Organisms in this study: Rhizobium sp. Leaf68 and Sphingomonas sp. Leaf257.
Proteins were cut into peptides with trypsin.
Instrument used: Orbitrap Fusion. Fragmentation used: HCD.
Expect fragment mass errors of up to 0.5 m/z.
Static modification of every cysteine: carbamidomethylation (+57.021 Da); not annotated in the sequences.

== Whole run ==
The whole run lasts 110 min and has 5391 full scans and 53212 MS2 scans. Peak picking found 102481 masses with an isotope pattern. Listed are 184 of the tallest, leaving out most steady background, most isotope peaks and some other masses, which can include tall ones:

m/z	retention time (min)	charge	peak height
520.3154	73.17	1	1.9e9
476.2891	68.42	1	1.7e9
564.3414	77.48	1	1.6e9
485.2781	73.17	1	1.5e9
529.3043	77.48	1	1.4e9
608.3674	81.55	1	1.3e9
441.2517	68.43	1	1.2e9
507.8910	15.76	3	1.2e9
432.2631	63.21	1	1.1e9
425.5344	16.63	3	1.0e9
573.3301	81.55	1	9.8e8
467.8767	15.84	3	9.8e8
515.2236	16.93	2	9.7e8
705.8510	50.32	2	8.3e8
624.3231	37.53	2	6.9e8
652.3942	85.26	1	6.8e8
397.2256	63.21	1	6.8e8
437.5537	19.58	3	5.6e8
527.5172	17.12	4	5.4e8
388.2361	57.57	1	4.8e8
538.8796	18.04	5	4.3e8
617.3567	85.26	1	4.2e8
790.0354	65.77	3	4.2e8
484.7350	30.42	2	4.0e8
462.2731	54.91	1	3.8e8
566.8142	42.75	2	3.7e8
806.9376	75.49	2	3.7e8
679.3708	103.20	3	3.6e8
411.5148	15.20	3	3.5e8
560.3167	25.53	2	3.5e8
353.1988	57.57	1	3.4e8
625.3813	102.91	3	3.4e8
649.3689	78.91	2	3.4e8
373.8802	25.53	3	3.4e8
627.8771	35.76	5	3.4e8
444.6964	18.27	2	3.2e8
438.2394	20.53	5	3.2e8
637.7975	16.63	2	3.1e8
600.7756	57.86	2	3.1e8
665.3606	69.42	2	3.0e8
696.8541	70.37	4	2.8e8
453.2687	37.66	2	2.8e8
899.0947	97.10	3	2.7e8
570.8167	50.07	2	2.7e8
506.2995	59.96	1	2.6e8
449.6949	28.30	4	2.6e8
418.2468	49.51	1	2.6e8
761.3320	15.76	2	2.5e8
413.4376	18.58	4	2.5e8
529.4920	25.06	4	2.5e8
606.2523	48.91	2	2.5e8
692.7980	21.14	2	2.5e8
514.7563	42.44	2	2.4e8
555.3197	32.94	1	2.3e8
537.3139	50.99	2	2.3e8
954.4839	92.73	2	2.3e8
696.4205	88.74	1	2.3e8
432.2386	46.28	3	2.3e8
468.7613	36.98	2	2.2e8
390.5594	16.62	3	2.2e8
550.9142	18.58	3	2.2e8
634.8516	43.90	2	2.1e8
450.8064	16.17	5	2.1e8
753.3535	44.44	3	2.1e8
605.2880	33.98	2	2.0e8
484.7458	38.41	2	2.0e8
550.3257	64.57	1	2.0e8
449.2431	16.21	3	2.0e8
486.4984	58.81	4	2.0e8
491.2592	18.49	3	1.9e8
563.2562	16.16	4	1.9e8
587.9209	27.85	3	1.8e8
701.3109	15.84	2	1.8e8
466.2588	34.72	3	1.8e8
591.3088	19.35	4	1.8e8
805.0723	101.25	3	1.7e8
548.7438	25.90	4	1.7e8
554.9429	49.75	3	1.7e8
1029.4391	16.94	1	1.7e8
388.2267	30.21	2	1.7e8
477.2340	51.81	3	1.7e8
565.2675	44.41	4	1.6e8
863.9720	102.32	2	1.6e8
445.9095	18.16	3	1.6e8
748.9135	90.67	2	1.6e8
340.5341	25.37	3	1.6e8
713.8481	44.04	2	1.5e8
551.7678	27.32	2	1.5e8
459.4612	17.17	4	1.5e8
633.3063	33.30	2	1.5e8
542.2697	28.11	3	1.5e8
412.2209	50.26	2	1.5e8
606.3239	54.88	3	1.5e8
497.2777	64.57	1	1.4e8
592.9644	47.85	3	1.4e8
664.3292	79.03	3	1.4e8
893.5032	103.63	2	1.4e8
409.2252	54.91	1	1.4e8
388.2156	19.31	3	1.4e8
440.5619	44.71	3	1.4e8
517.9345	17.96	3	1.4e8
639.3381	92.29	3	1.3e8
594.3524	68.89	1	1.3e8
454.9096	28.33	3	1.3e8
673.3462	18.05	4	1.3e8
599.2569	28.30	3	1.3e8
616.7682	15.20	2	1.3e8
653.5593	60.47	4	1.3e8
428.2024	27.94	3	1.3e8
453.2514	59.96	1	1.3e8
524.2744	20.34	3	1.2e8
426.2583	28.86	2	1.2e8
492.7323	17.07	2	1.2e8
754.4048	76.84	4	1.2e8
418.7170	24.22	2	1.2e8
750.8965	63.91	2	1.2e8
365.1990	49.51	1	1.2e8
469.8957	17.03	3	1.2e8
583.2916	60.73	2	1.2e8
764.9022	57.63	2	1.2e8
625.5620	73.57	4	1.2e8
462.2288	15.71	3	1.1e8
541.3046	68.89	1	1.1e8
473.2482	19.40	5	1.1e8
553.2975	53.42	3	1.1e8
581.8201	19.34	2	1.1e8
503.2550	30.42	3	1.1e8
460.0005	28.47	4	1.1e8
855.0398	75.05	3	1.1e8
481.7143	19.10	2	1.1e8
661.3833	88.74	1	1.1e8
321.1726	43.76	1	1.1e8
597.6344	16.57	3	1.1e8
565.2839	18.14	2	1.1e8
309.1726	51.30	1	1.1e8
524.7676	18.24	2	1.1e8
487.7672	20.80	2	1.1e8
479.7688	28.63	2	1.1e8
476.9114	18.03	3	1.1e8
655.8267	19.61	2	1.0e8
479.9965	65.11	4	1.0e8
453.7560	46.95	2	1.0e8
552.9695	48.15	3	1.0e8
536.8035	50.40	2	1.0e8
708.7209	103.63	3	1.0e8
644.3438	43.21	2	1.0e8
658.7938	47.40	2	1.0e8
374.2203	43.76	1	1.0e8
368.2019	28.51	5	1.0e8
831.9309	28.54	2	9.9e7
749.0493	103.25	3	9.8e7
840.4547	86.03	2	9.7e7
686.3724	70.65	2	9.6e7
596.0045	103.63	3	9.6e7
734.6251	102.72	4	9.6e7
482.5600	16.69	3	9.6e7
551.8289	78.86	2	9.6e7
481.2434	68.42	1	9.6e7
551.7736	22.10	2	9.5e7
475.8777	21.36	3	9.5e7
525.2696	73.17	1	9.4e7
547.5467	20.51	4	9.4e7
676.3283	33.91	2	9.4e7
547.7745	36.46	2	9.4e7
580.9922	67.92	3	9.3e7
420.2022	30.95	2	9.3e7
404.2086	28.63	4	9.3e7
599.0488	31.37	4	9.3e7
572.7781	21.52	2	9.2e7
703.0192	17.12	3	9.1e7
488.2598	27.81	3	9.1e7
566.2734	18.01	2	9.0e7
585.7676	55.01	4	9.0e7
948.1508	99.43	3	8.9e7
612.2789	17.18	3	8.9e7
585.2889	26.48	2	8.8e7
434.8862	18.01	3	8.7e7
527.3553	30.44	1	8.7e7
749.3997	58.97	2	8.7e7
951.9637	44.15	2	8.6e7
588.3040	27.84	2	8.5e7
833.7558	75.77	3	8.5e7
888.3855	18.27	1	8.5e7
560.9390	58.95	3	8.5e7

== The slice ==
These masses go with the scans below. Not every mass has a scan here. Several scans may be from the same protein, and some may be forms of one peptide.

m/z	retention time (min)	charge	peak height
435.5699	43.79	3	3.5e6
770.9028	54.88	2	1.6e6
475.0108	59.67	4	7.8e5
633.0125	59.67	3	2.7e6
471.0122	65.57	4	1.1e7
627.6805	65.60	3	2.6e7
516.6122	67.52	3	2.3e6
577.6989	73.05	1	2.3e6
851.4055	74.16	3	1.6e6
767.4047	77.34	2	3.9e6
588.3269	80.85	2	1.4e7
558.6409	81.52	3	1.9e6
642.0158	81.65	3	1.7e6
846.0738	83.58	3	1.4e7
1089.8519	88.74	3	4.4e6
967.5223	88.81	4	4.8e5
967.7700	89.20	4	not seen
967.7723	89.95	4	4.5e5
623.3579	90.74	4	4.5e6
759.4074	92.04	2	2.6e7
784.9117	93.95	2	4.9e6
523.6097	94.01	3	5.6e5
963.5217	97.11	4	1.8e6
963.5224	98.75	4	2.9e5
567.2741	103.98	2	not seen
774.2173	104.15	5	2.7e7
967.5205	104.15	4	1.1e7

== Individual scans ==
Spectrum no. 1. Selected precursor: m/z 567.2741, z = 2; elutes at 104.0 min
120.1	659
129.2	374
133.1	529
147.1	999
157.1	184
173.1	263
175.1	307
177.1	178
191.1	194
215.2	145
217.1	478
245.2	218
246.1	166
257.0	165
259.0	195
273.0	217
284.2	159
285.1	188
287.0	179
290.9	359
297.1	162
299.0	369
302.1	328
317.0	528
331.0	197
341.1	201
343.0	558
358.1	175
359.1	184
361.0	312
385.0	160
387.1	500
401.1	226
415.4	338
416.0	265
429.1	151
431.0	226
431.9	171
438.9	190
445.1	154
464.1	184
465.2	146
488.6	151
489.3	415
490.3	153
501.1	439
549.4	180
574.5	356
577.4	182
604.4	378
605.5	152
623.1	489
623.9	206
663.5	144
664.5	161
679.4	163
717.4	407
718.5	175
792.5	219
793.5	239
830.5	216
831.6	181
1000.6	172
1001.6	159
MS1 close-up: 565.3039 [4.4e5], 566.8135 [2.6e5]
What each peak is: -
Call: unassigned

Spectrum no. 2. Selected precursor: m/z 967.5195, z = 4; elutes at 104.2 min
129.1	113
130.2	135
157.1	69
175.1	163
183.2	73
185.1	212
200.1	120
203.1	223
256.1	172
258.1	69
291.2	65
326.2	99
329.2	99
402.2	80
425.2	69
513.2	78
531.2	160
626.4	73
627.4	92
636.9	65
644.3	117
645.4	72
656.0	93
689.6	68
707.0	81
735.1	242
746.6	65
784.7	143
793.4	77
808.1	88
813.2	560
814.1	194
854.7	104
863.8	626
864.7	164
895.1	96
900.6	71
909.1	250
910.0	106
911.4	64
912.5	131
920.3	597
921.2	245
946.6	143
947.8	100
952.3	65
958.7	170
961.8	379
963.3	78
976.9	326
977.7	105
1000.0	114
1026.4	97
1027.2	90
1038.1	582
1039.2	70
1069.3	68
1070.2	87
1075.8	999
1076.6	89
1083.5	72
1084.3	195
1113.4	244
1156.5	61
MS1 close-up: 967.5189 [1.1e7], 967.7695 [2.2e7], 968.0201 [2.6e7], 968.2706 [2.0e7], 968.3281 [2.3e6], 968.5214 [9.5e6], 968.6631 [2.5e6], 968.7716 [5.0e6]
What each peak is: 129.1 (y1-H2O), 130.2 (y1-NH3), 175.1 (a2), 185.1 (b2-H2O), 203.1 (b2), 256.1 (b3-H2O), 402.2 (b4), 513.2 (b5-H2O), 531.2 (b5), 626.4 (b6-H2O), 627.4 (b6-NH3 or y12 2+), 644.3 (b6), 656.0 (y13 2+), 689.6 (y6), 735.1 (y15 2+), 746.6 (b13 2+), 784.7 (y16 2+), 813.2 (y17 2+), 863.8 (y18 2+), 909.1 (b16 2+), 912.5 (y27 3+), 920.3 (y19 2+), 946.6 (y9), 947.8 (y9 isotope), 958.7 (b17 2+), 963.3 (precursor-H2O 4+), 976.9 (y20 2+), 1026.4 (y21 2+), 1083.5 (y22 2+), 1113.4 (b20-H2O 2+ or y32 3+)
Call: TTAQEILNDFRDSPIDVIITGVGTGGHITGVAETLKK
Confidence: 99%
Source protein: a variant or close relative of Cysteine synthase (cysK, A0ABU5LM03, Sphingomonas sanguinis)

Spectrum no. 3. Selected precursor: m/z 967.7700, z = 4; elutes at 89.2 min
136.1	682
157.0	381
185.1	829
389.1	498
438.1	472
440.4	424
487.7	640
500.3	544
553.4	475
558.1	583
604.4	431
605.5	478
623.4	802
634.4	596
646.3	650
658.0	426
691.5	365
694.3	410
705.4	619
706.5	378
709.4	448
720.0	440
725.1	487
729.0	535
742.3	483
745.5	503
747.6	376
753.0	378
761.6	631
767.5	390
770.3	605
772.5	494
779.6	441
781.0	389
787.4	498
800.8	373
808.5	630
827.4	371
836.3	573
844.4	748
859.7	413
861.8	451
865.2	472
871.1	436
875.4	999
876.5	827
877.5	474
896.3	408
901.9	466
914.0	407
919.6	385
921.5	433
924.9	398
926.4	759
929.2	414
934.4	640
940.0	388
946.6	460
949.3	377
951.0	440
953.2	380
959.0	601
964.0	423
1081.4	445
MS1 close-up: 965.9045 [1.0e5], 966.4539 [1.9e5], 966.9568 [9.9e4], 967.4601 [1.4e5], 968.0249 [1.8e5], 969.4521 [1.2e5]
What each peak is: 157.0 (a2), 185.1 (b2), 500.3 (b5), 634.4 (y6), 705.4 (y7), 875.4 (y9)
Call: IALAMIEAAEAKGDLKPGGTIVEPTSGNTGVGLAM[Oxidation]VAAVK via the M+1 peak
Confidence: 60%
Competing matches: IALAMIEAAEAKGDLKPGGTIVEPTSGN[Deamidated]TGVGLAM[Oxidation]VAAVK, probability 15%; another sequence or form, probability 25%
The 1 Da shift has two readings: isotope or deamidation.
Source protein: Cysteine synthase (cysK, A0ABU5LM03, Sphingomonas sanguinis), if the peptide is right

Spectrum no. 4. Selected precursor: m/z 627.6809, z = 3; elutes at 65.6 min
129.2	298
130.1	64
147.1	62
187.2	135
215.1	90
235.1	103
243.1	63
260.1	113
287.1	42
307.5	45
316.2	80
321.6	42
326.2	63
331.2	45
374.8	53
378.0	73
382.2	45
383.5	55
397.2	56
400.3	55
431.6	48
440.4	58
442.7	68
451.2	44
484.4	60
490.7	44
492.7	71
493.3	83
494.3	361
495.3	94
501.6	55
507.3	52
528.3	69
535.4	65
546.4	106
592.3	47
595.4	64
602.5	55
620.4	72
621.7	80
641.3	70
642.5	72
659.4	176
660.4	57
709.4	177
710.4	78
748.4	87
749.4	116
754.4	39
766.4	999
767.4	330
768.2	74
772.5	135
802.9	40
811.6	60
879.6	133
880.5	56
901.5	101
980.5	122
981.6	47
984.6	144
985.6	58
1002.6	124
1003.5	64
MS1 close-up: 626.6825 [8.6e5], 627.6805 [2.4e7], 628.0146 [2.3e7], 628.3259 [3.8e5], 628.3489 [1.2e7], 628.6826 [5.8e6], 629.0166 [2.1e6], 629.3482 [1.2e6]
What each peak is: 129.2 (y1-H2O), 147.1 (y1), 260.1 (b2 or y2), 331.2 (b3), 397.2 (y3), 451.2 (b8 2+), 494.3 (y4), 495.3 (y4 isotope), 528.3 (b5-H2O), 546.4 (b5 or y10-H2O 2+), 595.4 (y5), 641.3 (b6-H2O), 659.4 (b6), 660.4 (b6 isotope), 709.4 (y6), 710.4 (y6 isotope), 748.4 (y7-H2O), 749.4 (y7-NH3), 766.4 (y7), 767.4 (y7 isotope), 772.5 (b7), 879.6 (y8), 880.5 (y8 isotope), 901.5 (b8), 980.5 (y9), 981.6 (y9 isotope), 984.6 (b9-H2O), 985.6 (b9-H2O isotope), 1002.6 (b9), 1003.5 (b9 isotope)
Call: MKANTILETIGNTPHIK
Confidence: 99%
Source protein: Cysteine synthase (cysK, A0ABU5LM03, Sphingomonas sanguinis)

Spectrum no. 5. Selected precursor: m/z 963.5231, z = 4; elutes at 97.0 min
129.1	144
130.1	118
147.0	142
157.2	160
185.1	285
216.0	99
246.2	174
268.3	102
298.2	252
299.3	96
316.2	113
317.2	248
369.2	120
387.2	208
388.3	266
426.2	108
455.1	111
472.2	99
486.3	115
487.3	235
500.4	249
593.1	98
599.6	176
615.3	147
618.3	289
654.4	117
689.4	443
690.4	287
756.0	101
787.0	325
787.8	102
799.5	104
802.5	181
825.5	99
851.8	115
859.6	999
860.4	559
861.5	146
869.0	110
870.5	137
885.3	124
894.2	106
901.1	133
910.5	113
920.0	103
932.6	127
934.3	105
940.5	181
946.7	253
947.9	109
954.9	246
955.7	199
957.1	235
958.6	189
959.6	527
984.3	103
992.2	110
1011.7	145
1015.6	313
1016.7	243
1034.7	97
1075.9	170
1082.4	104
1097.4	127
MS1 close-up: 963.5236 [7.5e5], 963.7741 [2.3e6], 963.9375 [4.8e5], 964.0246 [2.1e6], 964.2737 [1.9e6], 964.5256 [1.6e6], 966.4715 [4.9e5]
What each peak is: 129.1 (y1-H2O), 147.0 (y1), 157.2 (a2), 185.1 (b2), 246.2 (y2), 298.2 (b3), 317.2 (y3), 369.2 (b4), 388.3 (y4), 487.3 (y5), 500.4 (b5), 618.3 (y6), 689.4 (y7), 787.0 (y17 2+), 802.5 (y8), 859.6 (y9), 860.4 (y9 isotope), 901.1 (y19 2+), 958.6 (y10), 1015.6 (y11), 1016.7 (y11 isotope), 1075.9 (b22 2+)
Call: IALAMIEAAEAKGDLKPGGTIVEPTSGNTGVGLAMVAAVK
Confidence: 99%
Source protein: Cysteine synthase (cysK, A0ABU5LM03, Sphingomonas sanguinis)

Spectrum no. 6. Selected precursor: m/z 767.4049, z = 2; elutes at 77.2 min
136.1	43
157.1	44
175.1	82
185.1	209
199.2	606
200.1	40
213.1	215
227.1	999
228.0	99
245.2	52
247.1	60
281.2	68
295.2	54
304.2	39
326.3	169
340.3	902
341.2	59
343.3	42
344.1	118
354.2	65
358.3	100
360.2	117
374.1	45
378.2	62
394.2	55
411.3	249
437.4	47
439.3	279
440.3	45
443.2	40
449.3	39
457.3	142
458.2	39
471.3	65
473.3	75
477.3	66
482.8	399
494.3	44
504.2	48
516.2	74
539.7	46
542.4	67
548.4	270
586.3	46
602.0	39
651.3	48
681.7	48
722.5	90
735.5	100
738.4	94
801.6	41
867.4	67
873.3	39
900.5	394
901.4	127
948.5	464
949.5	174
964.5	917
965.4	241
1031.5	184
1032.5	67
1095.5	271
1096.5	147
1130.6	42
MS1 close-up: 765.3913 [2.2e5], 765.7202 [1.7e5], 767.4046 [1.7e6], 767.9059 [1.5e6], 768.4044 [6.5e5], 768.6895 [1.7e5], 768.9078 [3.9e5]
What each peak is: 157.1 (y1-H2O), 175.1 (y1), 199.2 (a2), 227.1 (b2), 304.2 (y2), 340.3 (b3), 411.3 (a4), 439.3 (b4), 440.3 (b4 isotope), 482.8 (y8 2+), 504.2 (y4), 542.4 (a5), 548.4 (y9 2+), 651.3 (y5), 738.4 (y6), 867.4 (y7), 964.5 (y8), 965.4 (y8 isotope), 1095.5 (y9), 1096.5 (y9 isotope)
Call: LILVMPESM[Oxidation]SIER
Confidence: 99%
Source protein: Cysteine synthase (cysK, A0ABU5LM03, Sphingomonas sanguinis)

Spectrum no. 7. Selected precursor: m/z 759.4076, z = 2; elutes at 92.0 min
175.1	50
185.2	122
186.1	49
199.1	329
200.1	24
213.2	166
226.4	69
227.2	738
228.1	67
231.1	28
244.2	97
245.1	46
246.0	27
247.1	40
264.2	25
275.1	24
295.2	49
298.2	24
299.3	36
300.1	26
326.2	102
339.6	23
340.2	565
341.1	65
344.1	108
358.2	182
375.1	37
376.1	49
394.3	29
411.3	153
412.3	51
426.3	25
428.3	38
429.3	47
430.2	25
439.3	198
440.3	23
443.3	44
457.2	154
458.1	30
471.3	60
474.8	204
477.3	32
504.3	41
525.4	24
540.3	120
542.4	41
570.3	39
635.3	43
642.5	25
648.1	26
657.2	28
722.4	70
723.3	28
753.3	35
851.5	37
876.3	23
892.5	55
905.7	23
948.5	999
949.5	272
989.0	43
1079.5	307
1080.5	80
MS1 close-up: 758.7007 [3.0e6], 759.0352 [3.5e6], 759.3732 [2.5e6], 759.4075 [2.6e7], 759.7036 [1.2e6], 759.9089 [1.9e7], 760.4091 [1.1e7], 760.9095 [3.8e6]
Compared with scan 6, this peptide measures about 15.99 Da lighter. The peaks in common include that scan's b2, b3, b4, y1 and y4. Moved by the same mass, divided by the ion's charge: scan 6's y5 to 635.3, y6 to 722.4, y7 to 851.5, y8 to 948.5, y8 2+ to 474.8.
What each peak is: 175.1 (y1), 199.1 (a2), 227.2 (b2), 340.2 (b3), 411.3 (a4), 426.3 (y7 2+), 439.3 (b4), 440.3 (b4 isotope), 474.8 (y8 2+), 504.3 (y4), 540.3 (y9 2+), 542.4 (a5), 570.3 (b5), 635.3 (y5), 722.4 (y6), 723.3 (y6 isotope), 851.5 (y7), 948.5 (y8), 949.5 (y8 isotope), 1079.5 (y9), 1080.5 (y9 isotope)
Call: LILVMPESMSIER
Confidence: 85%
Competing matches: LILVMPESMSLER, probability 15%
Leucine and isoleucine cannot be told apart here.
Source protein: Cysteine synthase (cysK, A0ABU5LM03, Sphingomonas sanguinis)

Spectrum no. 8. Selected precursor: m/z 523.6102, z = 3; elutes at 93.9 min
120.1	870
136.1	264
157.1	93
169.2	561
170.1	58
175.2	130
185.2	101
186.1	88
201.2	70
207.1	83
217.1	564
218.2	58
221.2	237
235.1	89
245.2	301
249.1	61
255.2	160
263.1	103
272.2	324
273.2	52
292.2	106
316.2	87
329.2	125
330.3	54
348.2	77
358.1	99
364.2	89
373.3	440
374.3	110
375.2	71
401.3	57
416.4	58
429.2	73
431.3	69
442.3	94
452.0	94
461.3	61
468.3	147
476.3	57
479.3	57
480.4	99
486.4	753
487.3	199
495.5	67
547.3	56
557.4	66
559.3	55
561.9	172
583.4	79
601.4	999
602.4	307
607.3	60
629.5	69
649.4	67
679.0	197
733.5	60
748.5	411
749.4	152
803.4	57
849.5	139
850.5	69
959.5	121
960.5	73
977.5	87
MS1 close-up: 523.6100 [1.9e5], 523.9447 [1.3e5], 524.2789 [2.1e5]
What each peak is: 120.1 (immonium F), 136.1 (immonium Y), 157.1 (y1-H2O), 175.2 (y1), 217.1 (a2), 245.2 (b2), 255.2 (y2-NH3), 272.2 (y2), 358.1 (b3), 373.3 (y3), 374.3 (y3 isotope), 401.3 (a4), 416.4 (y7-H2O 2+), 429.2 (b4), 452.0 (y8-H2O 2+), 468.3 (y4-H2O), 480.4 (y9-H2O 2+), 486.4 (y4), 487.3 (y4 isotope), 561.9 (y10-H2O 2+), 583.4 (y5-H2O), 601.4 (y5), 602.4 (y5 isotope), 748.5 (y6), 749.4 (y6 isotope), 803.4 (b8-H2O), 849.5 (y7), 850.5 (y7 isotope), 959.5 (y9-H2O), 977.5 (y9)
Call: LMLAYGATFDLTPR
Confidence: 99%
Source protein: Cysteine synthase (cysK, A0ABU5LM03, Sphingomonas sanguinis)

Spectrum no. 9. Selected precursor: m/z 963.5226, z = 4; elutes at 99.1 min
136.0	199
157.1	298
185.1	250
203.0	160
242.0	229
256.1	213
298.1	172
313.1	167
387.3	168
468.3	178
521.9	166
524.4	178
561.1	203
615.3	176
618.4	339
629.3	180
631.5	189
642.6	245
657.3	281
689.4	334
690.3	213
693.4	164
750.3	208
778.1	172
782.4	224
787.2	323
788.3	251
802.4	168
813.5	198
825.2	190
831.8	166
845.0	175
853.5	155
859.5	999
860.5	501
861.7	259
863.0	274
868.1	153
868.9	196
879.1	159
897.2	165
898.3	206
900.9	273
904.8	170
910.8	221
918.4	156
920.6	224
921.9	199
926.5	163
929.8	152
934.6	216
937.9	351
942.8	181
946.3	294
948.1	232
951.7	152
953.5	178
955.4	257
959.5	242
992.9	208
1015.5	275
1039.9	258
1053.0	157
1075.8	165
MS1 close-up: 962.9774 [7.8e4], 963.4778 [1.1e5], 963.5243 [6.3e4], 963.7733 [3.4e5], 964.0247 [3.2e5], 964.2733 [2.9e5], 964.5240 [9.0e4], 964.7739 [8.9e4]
The same precursor as scan 5, but 2 min later. The peaks in common include that scan's b3, b22 2+, y6, y7, y8, y9, y11 and y17 2+.
What each peak is: 157.1 (a2), 185.1 (b2), 298.1 (b3), 618.4 (y6), 689.4 (y7), 787.2 (y17 2+), 802.4 (y8), 813.5 (b16 2+ or b8), 859.5 (y9), 860.5 (y9 isotope), 1015.5 (y11), 1075.8 (b22 2+)
Call: IALAMIEAAEAKGDLKPGGTIVEPTSGNTGVGLAMVAAVK
Confidence: 90%
Source protein: Cysteine synthase (cysK, A0ABU5LM03, Sphingomonas sanguinis)

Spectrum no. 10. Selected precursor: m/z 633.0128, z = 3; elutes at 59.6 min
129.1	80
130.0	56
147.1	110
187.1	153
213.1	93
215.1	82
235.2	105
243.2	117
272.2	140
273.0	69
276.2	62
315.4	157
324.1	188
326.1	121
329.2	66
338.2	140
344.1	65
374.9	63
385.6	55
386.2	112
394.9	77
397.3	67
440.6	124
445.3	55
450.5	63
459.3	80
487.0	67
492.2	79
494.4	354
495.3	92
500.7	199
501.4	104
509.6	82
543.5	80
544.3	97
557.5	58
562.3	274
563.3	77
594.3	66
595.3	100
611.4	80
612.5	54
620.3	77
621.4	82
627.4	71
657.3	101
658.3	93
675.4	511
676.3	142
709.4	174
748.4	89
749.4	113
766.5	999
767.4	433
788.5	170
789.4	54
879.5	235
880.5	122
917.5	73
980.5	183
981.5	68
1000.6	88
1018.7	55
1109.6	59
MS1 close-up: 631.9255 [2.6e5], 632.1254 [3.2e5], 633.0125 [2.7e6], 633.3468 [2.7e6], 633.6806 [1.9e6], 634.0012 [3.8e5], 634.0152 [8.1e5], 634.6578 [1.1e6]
Against scan 4, this peptide measures about 16.00 Da heavier. Shared peaks include scan 4's y1, y3, y4, y5, y6, y7, y8 and y9. Shifted by that mass, divided by the ion's charge: scan 4's b6 to 675.4, b7 to 788.5, b8 to 917.5, b8 2+ to 459.3.
What each peak is: 129.1 (y1-H2O), 147.1 (y1), 243.2 (y2-NH3), 276.2 (b2), 338.2 (b6 2+), 394.9 (b7 2+), 397.3 (y3), 440.6 (y8 2+), 459.3 (b8 2+), 494.4 (y4), 495.3 (y4 isotope), 544.3 (b5-H2O), 557.5 (b10-H2O 2+), 562.3 (b5), 563.3 (b5 isotope), 595.3 (y5), 657.3 (b6-H2O), 675.4 (b6), 676.3 (b6 isotope), 709.4 (y6), 748.4 (y7-H2O), 749.4 (y7-NH3), 766.5 (y7), 767.4 (y7 isotope), 788.5 (b7), 789.4 (b7 isotope), 879.5 (y8), 880.5 (y8 isotope), 917.5 (b8), 980.5 (y9), 981.5 (y9 isotope), 1000.6 (b9-H2O), 1109.6 (y10)
Call: M[Oxidation]KANTILETIGNTPHIK
Confidence: 99%
Source protein: Cysteine synthase (cysK, A0ABU5LM03, Sphingomonas sanguinis)

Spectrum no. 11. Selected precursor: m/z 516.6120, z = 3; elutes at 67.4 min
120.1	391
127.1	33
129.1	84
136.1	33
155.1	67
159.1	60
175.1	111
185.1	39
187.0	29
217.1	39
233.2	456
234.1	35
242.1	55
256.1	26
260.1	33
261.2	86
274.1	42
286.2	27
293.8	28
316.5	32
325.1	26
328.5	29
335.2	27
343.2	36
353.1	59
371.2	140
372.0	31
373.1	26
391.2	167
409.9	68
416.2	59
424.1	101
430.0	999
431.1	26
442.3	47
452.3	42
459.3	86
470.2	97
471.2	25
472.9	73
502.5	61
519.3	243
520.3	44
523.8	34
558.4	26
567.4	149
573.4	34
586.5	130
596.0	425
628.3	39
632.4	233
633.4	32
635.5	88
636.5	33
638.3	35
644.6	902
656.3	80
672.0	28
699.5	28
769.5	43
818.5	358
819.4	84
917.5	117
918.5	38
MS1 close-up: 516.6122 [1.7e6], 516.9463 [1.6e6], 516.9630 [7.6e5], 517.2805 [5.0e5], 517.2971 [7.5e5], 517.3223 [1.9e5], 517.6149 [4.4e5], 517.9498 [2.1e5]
What each peak is: 120.1 (immonium F), 159.1 (immonium W), 175.1 (y1), 233.2 (a2), 260.1 (y4 2+), 261.2 (b2), 286.2 (y2-H2O), 391.2 (y3), 409.9 (y6 2+), 430.0 (y11 3+), 519.3 (y4), 520.3 (y4 isotope), 523.8 (y8 2+), 567.4 (y9 2+), 596.0 (y10 2+), 632.4 (y5), 633.4 (y5 isotope), 635.5 (y11-H2O 2+), 644.6 (y11 2+), 818.5 (y6), 819.4 (y6 isotope), 917.5 (y7), 918.5 (y7 isotope)
Call: LFPGSEVWIKSER
Confidence: 99%
Source protein: Cysteine synthase (cysK, A0ABU5LM03, Sphingomonas sanguinis)

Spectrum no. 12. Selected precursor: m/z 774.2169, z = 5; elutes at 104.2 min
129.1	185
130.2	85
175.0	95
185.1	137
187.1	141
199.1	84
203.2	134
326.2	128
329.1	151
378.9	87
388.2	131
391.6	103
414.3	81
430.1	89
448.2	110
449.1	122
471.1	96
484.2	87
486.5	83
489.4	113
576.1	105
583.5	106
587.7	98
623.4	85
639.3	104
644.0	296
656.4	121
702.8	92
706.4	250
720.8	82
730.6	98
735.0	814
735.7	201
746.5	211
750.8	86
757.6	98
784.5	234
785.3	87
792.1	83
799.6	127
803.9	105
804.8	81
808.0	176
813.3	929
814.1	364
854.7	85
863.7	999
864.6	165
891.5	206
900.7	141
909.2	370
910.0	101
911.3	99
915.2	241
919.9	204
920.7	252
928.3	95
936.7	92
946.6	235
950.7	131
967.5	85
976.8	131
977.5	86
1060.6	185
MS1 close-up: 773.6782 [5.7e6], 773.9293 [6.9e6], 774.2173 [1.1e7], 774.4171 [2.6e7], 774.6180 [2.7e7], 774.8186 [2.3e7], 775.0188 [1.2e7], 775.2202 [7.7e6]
The same neutral mass as scan 2, at another charge and at about the same time. Shared peaks include scan 2's b13 2+, b16 2+, y9, y15 2+, y17 2+, y18 2+, y19 2+ and y20 2+.
What each peak is: 185.1 (b2-H2O), 203.2 (b2), 388.2 (y3), 489.4 (y4), 702.8 (b12 2+), 735.0 (y15 2+), 746.5 (b13 2+), 757.6 (b7), 813.3 (y17 2+), 863.7 (y18 2+), 909.2 (b16 2+), 919.9 (y19 2+), 946.6 (y9), 976.8 (y20 2+)
Call: TTAQEILNDFRDSPIDVIITGVGTGGHITGVAETLKK
Confidence: 99%
Source protein: a variant or close relative of Cysteine synthase (cysK, A0ABU5LM03, Sphingomonas sanguinis)

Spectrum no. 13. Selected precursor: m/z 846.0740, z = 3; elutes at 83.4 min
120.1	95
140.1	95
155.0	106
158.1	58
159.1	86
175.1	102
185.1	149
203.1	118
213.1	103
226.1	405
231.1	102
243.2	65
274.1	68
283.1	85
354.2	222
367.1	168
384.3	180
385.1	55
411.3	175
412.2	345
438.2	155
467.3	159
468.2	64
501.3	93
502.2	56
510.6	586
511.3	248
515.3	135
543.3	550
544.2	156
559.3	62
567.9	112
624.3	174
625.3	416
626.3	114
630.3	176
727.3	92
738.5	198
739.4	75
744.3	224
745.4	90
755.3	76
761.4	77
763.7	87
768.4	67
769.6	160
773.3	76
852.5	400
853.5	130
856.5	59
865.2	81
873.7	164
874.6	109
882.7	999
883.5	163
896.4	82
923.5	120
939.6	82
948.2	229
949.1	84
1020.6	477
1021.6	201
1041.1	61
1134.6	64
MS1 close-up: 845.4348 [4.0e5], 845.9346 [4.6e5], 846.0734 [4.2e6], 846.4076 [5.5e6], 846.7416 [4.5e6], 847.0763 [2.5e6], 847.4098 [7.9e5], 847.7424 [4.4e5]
What each peak is: 120.1 (immonium F), 158.1 (y1-NH3), 159.1 (immonium W), 175.1 (y1), 203.1 (a2), 213.1 (b2-H2O), 231.1 (b2), 274.1 (y2), 367.1 (b4-H2O), 411.3 (y3), 438.2 (b5-H2O), 510.6 (y4), 567.9 (y10 2+), 624.3 (b6-H2O), 625.3 (y5), 626.3 (y5 isotope), 738.5 (y6), 739.4 (y6 isotope), 755.3 (b7-H2O), 773.3 (b7), 852.5 (y7), 853.5 (y7 isotope), 882.7 (y15 2+), 923.5 (y8), 948.2 (y16 2+), 1020.6 (y9), 1021.6 (y9 isotope), 1041.1 (y17 2+), 1134.6 (y10)
Call: ETPGAWMPQQFENPANIDVHVR
Confidence: 99%
Source protein: Cysteine synthase (cysK, A0ABU5LM03, Sphingomonas sanguinis)

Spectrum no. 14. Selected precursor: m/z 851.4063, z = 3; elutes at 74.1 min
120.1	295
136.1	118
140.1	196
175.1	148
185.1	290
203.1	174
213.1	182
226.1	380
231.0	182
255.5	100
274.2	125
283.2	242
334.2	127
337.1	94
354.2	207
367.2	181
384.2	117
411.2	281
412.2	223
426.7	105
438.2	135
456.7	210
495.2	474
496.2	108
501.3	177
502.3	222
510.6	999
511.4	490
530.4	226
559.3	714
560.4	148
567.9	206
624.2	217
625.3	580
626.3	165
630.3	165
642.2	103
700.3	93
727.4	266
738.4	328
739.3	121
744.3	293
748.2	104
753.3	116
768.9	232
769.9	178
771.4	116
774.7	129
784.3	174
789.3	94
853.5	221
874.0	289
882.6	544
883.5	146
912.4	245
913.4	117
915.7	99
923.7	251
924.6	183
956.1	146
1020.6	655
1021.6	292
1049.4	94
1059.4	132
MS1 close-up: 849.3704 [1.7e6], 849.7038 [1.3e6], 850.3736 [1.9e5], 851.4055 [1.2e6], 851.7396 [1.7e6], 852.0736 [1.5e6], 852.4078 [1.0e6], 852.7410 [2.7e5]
Compared with scan 13, this peptide measures about 16.00 Da heavier. Recurring here: scan 13's y1, y2, y3, y5, y6, y8, y9 and y15 2+. Shifted by that mass, divided by the ion's charge: scan 13's b7 to 789.3, y16 2+ to 956.1, y17 2+ to 1049.4.
What each peak is: 120.1 (immonium F), 175.1 (y1), 203.1 (a2), 213.1 (b2-H2O), 274.2 (y2), 367.2 (b4-H2O), 411.2 (y3), 438.2 (b5-H2O), 625.3 (y5), 626.3 (y5 isotope), 738.4 (y6), 739.3 (y6 isotope), 771.4 (b7-H2O), 789.3 (b7), 882.6 (y15 2+), 923.7 (y8), 924.6 (y8 isotope), 956.1 (y16 2+), 1020.6 (y9), 1021.6 (y9 isotope), 1049.4 (y17 2+)
Call: ETPGAWM[Oxidation]PQQFENPANIDVHVR
Confidence: 99%
Source protein: Cysteine synthase (cysK, A0ABU5LM03, Sphingomonas sanguinis)

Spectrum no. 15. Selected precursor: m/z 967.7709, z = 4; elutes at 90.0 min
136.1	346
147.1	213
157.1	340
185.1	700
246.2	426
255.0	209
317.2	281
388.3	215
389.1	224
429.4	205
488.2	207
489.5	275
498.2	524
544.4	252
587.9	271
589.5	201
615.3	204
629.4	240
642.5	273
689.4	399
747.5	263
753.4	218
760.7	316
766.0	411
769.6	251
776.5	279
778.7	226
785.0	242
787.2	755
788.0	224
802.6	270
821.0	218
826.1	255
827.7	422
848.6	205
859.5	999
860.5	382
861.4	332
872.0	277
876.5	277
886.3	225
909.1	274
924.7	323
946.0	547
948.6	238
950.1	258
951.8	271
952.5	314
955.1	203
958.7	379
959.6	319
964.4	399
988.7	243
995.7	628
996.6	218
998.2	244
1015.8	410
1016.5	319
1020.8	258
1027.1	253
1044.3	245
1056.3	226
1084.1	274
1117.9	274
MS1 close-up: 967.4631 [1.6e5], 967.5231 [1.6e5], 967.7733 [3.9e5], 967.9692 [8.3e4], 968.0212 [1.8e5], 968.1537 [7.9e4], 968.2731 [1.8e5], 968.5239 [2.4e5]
What each peak is: 147.1 (y1), 157.1 (a2), 185.1 (b2), 246.2 (y2), 317.2 (y3), 388.3 (y4), 498.2 (b5-H2O), 629.4 (b6), 689.4 (y7), 766.0 (b23 3+), 787.2 (y17 2+), 802.6 (y8), 859.5 (y9), 860.5 (y9 isotope), 951.8 (b29 3+), 958.7 (y10), 1015.8 (y11), 1084.1 (b22 2+ or b34 3+)
Call: IALAM[Oxidation]IEAAEAKGDLKPGGTIVEPTSGNTGVGLAMVAAVK via the M+1 peak
Confidence: 85%
Competing matches: another sequence or form, probability 15%
Source protein: Cysteine synthase (cysK, A0ABU5LM03, Sphingomonas sanguinis)

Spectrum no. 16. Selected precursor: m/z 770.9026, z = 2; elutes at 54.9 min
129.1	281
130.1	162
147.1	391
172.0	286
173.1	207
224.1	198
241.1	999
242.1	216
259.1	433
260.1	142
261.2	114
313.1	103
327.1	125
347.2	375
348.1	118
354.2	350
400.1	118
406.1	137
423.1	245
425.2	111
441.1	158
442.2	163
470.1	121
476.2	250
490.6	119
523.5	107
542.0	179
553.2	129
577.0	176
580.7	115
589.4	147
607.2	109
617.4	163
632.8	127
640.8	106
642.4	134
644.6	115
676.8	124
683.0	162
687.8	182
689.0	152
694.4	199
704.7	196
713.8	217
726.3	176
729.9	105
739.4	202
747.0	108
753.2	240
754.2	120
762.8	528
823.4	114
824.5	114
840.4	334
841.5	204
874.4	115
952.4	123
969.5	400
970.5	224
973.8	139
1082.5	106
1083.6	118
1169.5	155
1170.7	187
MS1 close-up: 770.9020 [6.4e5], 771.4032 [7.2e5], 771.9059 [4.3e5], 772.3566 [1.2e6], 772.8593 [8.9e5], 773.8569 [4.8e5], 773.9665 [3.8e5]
What each peak is: 129.1 (y1-H2O), 147.1 (y1), 172.0 (b2), 241.1 (b3-H2O), 259.1 (b3), 347.2 (y3), 354.2 (b4-H2O), 441.1 (b5-H2O), 442.2 (b5-NH3), 476.2 (y4), 589.4 (y5), 726.3 (y6), 762.8 (precursor-NH3 2+), 823.4 (y7-NH3), 840.4 (y7), 841.5 (y7 isotope), 952.4 (b9), 969.5 (y8), 970.5 (y8 isotope), 1082.5 (y9), 1169.5 (y10)
Call: NGSISLENHLESLK
Confidence: 99%
Source protein: RNA pseudouridine synthase (HKX05_07890, A0A7Y7QSM1, Sphingomonas sanguinis)

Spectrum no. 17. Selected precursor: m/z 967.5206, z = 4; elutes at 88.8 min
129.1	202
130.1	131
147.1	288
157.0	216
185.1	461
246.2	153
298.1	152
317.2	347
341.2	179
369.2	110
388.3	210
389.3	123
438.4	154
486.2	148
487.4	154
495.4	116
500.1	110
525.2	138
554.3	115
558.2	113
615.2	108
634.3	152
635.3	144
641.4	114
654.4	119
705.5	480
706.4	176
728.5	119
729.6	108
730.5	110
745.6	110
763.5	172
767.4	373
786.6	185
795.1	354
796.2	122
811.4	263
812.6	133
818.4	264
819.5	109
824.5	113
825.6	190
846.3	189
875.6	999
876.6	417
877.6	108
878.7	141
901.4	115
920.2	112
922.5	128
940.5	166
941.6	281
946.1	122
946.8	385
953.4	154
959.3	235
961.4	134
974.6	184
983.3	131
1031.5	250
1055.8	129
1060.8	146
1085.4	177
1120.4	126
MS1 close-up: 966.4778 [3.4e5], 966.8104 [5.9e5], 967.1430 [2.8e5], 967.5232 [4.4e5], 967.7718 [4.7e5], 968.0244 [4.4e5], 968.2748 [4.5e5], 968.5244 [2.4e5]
Relative to scan 5, this peptide measures about 15.99 Da heavier. Shared peaks include scan 5's b2, b4, y1, y2, y3, y4 and y5. Moved by the same mass: scan 5's y6 to 634.3, y7 to 705.5, y8 to 818.4, y9 to 875.6, y10 to 974.6.
What each peak is: 129.1 (y1-H2O), 147.1 (y1), 157.0 (a2), 185.1 (b2), 246.2 (y2), 317.2 (y3), 341.2 (a4), 369.2 (b4), 388.3 (y4), 438.4 (y9 2+), 487.4 (y5), 634.3 (y6), 705.5 (y7), 706.4 (y7 isotope), 795.1 (y17 2+), 818.4 (y8), 819.5 (y8 isotope), 875.6 (y9), 876.6 (y9 isotope), 974.6 (y10), 1031.5 (y11)
Call: IALAMIEAAEAKGDLKPGGTIVEPTSGNTGVGLAM[Oxidation]VAAVK
Confidence: 90%
Source protein: Cysteine synthase (cysK, A0ABU5LM03, Sphingomonas sanguinis)

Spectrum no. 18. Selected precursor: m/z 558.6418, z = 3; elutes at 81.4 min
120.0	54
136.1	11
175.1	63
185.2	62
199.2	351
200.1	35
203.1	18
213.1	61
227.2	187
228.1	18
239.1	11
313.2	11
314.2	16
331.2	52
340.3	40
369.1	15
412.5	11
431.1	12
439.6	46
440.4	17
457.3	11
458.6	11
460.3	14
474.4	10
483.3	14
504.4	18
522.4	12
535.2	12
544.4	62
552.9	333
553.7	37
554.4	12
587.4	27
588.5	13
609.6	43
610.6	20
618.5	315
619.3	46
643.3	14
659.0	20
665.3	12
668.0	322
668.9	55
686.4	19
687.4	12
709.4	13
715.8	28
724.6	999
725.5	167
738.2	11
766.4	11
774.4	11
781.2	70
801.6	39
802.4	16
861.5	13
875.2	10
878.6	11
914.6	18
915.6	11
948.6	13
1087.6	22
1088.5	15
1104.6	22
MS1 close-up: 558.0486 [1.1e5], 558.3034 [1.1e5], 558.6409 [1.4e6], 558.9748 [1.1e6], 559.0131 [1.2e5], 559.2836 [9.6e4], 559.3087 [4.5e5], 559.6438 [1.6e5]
Against scan 7, the neutral mass is about 156.10 Da heavier. Recurring here: that scan's b2, b3 and y1. Shifted by that mass, divided by the ion's charge: scan 7's y8 to 1104.6 (y9 here), y9 2+ to 618.5 (y10 2+ here).
What each peak is: 175.1 (y1), 199.2 (a2), 227.2 (b2), 331.2 (y2), 340.3 (b3), 618.5 (y10 2+), 668.0 (y11 2+), 724.6 (y12 2+), 781.2 (y13 2+), 1087.6 (y9-NH3), 1088.5 (y9-NH3 isotope), 1104.6 (y9)
Call: LILVMPESMSIERR
Confidence: 85%
Competing matches: LILVMPESMSLERR, probability 15%
Leucine and isoleucine cannot be told apart here.
Source protein: Cysteine synthase (cysK, A0ABU5LM03, Sphingomonas sanguinis)

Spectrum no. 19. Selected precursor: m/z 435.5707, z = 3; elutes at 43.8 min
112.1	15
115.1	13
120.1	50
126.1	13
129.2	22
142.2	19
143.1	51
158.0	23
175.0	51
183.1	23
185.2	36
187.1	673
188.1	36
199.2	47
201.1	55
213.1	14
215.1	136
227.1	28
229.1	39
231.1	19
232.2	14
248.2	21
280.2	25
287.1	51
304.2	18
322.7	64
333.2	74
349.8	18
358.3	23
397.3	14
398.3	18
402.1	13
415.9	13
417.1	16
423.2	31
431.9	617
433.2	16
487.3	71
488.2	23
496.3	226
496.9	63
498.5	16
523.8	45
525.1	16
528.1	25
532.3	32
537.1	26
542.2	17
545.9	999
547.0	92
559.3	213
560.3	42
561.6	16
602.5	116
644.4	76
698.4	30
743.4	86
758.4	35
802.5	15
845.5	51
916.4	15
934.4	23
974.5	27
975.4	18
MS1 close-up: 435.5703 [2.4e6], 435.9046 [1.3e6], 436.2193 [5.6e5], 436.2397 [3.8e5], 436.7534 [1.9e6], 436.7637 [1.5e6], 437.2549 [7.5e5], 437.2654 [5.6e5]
What each peak is: 120.1 (immonium F), 175.0 (y1), 187.1 (a2), 215.1 (b2), 280.2 (y5 2+), 333.2 (y3), 431.9 (y7 2+), 496.3 (y8 2+), 545.9 (y9 2+), 559.3 (y5), 560.3 (y5 isotope), 602.5 (y10 2+), 698.4 (y6-NH3), 974.5 (y8-NH3), 975.4 (y8-NH3 isotope)
Call: TLVEFRPETGR
Confidence: 99%
Source protein: RNA pseudouridine synthase (HKX05_07890, A0A7Y7QSM1, Sphingomonas sanguinis)

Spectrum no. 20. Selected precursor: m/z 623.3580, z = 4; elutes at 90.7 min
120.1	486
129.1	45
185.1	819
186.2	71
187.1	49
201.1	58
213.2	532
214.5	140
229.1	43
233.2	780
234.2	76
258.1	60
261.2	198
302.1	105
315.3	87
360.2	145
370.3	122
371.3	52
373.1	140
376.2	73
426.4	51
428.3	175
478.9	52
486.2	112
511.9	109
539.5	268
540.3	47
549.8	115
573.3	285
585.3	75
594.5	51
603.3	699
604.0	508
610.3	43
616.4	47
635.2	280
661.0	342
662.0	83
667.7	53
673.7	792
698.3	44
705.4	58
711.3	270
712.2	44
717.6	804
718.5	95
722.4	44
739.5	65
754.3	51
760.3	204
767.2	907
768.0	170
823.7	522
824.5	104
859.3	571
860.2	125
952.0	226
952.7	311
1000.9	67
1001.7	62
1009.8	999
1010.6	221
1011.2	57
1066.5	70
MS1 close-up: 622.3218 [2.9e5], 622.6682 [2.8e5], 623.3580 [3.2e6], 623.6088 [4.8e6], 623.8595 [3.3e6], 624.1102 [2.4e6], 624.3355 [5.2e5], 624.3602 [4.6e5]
What each peak is: 120.1 (immonium F), 185.1 (a2), 213.2 (b2), 360.2 (b3), 370.3 (y6 2+), 428.3 (y3), 511.9 (y14 3+), 539.5 (y10 2+), 549.8 (y15 3+), 573.3 (y16 3+), 594.5 (y11-H2O 2+), 603.3 (y11 2+), 661.0 (y12 2+), 673.7 (y19 3+), 698.3 (b13-H2O 2+), 711.3 (y20 3+), 717.6 (y13 2+), 722.4 (y6-NH3), 739.5 (y6), 760.3 (y21 3+), 767.2 (y14 2+), 823.7 (y15 2+), 859.3 (y16 2+), 952.0 (y18 2+), 1009.8 (y19 2+)
Call: VLFIDGEALVIDKPAGLPVDRPR
Confidence: 99%
Source protein: RNA pseudouridine synthase (HKX05_07890, A0A7Y7QSM1, Sphingomonas sanguinis)

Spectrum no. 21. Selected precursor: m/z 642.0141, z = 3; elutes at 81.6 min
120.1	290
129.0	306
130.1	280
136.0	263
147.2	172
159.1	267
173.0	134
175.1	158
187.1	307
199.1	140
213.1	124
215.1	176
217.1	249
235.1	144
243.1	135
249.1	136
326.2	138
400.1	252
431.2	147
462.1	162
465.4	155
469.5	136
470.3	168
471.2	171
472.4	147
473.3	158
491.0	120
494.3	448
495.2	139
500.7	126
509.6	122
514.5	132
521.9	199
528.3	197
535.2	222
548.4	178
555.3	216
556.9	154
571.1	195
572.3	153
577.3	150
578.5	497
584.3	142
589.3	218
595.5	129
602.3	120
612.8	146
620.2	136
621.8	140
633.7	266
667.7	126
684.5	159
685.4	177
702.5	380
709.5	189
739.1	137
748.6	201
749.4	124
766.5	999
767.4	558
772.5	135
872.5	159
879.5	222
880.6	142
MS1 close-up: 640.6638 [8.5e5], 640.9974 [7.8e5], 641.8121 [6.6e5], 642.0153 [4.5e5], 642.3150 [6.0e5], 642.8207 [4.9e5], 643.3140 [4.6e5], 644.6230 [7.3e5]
Relative to scan 4, this peptide measures about 43.00 Da heavier. Shared peaks include that scan's y1, y4, y5, y6, y7 and y8. Shifted by that mass: scan 4's b6 to 702.5.
What each peak is: 129.0 (y1-H2O), 147.2 (y1), 175.1 (b1), 471.2 (b4-NH3), 491.0 (y9 2+), 494.3 (y4), 495.2 (y4 isotope), 555.3 (y10 2+), 589.3 (b5), 595.5 (y5), 685.4 (b6-NH3), 702.5 (b6), 709.5 (y6), 766.5 (y7), 767.4 (y7 isotope), 879.5 (y8), 880.6 (y8 isotope)
Call: [Carbamyl]-MKANTILETIGNTPHIK
Confidence: 90%
Source protein: Cysteine synthase (cysK, A0ABU5LM03, Sphingomonas sanguinis)

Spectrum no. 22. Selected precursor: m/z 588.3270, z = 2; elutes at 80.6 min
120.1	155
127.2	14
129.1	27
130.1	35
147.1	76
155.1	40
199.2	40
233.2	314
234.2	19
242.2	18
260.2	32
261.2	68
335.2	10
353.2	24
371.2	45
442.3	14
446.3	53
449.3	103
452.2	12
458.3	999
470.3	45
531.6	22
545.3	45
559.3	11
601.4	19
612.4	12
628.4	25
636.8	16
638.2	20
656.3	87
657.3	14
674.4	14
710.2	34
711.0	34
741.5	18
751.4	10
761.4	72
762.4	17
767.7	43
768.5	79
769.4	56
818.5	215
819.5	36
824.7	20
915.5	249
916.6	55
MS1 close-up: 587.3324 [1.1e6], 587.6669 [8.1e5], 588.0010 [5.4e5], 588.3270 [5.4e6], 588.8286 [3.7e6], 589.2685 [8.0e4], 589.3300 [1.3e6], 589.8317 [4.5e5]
Against scan 11, the neutral mass is about 372.17 Da lighter. Recurring here: scan 11's b2. Moved by the same mass, divided by the ion's charge: that scan's y4 to 147.1 (y1 here), y5 to 260.2 (y2 here), y6 to 446.3 (y3 here), y7 to 545.3 (y4 here), y11 2+ to 458.3 (y8 2+ here).
What each peak is: 120.1 (immonium F), 129.1 (y1-H2O), 130.1 (y1-NH3), 147.1 (y1), 233.2 (a2), 260.2 (y2), 261.2 (b2), 446.3 (y3), 449.3 (y8-H2O 2+), 458.3 (y8 2+), 545.3 (y4), 656.3 (y5-H2O), 657.3 (y5-H2O isotope), 761.4 (y6), 762.4 (y6 isotope), 818.5 (y7), 819.5 (y7 isotope), 915.5 (y8)
Call: LFPGSEVWIK
Confidence: 99%
Source protein: Cysteine synthase (cysK, A0ABU5LM03, Sphingomonas sanguinis)

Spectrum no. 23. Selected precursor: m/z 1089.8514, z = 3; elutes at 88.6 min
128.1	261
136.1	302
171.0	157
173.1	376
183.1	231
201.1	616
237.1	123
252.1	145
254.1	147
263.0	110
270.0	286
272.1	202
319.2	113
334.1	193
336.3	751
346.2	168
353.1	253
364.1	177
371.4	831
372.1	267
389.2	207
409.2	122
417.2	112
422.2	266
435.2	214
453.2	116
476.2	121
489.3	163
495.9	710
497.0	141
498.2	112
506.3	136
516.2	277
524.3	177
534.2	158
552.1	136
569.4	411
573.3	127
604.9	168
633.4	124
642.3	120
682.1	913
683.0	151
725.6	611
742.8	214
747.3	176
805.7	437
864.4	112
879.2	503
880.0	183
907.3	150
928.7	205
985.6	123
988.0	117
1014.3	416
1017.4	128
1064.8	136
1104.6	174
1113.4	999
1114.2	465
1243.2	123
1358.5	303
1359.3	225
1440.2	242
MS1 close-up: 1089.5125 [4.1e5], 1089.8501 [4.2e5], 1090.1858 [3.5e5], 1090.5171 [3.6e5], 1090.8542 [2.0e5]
What each peak is: -
Call: no confident match

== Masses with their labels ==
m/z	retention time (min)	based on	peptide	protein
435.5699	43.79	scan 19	TLVEFRPETGR	RNA pseudouridine synthase (A0A7Y7QSM1)
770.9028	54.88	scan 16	NGSISLENHLESLK	RNA pseudouridine synthase (A0A7Y7QSM1)
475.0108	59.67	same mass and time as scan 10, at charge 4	M[Oxidation]KANTILETIGNTPHIK	cysK
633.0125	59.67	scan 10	M[Oxidation]KANTILETIGNTPHIK	cysK
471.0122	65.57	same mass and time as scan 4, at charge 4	MKANTILETIGNTPHIK	cysK
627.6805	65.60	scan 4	MKANTILETIGNTPHIK	cysK
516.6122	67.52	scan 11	LFPGSEVWIKSER	cysK
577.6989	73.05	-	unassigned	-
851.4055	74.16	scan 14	ETPGAWM[Oxidation]PQQFENPANIDVHVR	cysK
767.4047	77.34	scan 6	LILVMPESM[Oxidation]SIER	cysK
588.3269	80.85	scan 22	LFPGSEVWIK	cysK
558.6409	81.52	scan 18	LILVMPESMSIERR	cysK
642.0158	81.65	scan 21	[Carbamyl]-MKANTILETIGNTPHIK	cysK
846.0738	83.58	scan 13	ETPGAWMPQQFENPANIDVHVR	cysK
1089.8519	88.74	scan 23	unassigned	-
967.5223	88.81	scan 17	IALAMIEAAEAKGDLKPGGTIVEPTSGNTGVGLAM[Oxidation]VAAVK	cysK
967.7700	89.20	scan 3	IALAMIEAAEAKGDLKPGGTIVEPTSGNTGVGLAM[Oxidation]VAAVK via the M+1 peak (uncertain)	cysK, if the peptide is right
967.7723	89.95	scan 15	IALAM[Oxidation]IEAAEAKGDLKPGGTIVEPTSGNTGVGLAMVAAVK via the M+1 peak	cysK
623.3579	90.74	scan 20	VLFIDGEALVIDKPAGLPVDRPR	RNA pseudouridine synthase (A0A7Y7QSM1)
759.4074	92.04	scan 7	LILVMPESMSIER	cysK
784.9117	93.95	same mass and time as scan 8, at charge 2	LMLAYGATFDLTPR	cysK
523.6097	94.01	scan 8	LMLAYGATFDLTPR	cysK
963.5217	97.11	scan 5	IALAMIEAAEAKGDLKPGGTIVEPTSGNTGVGLAMVAAVK	cysK
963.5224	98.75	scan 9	IALAMIEAAEAKGDLKPGGTIVEPTSGNTGVGLAMVAAVK	cysK
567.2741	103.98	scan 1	unassigned	-
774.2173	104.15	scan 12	TTAQEILNDFRDSPIDVIITGVGTGGHITGVAETLKK	a variant or close relative of cysK
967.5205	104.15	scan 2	TTAQEILNDFRDSPIDVIITGVGTGGHITGVAETLKK	a variant or close relative of cysK

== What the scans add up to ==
- Scans 2, 4, 5, 6, 7, 8, 9, 10, 11, 12, 13, 14, 15, 17, 18, 21 and 22: 9 peptides of Cysteine synthase (cysK, A0ABU5LM03, Sphingomonas sanguinis) or of its close relatives. Scan 3 may belong here too.
- Scans 16, 19 and 20: 3 peptides of RNA pseudouridine synthase (HKX05_07890, A0A7Y7QSM1, Sphingomonas sanguinis). These scans cover residues 6-42 and 141-151 of its 214 residues.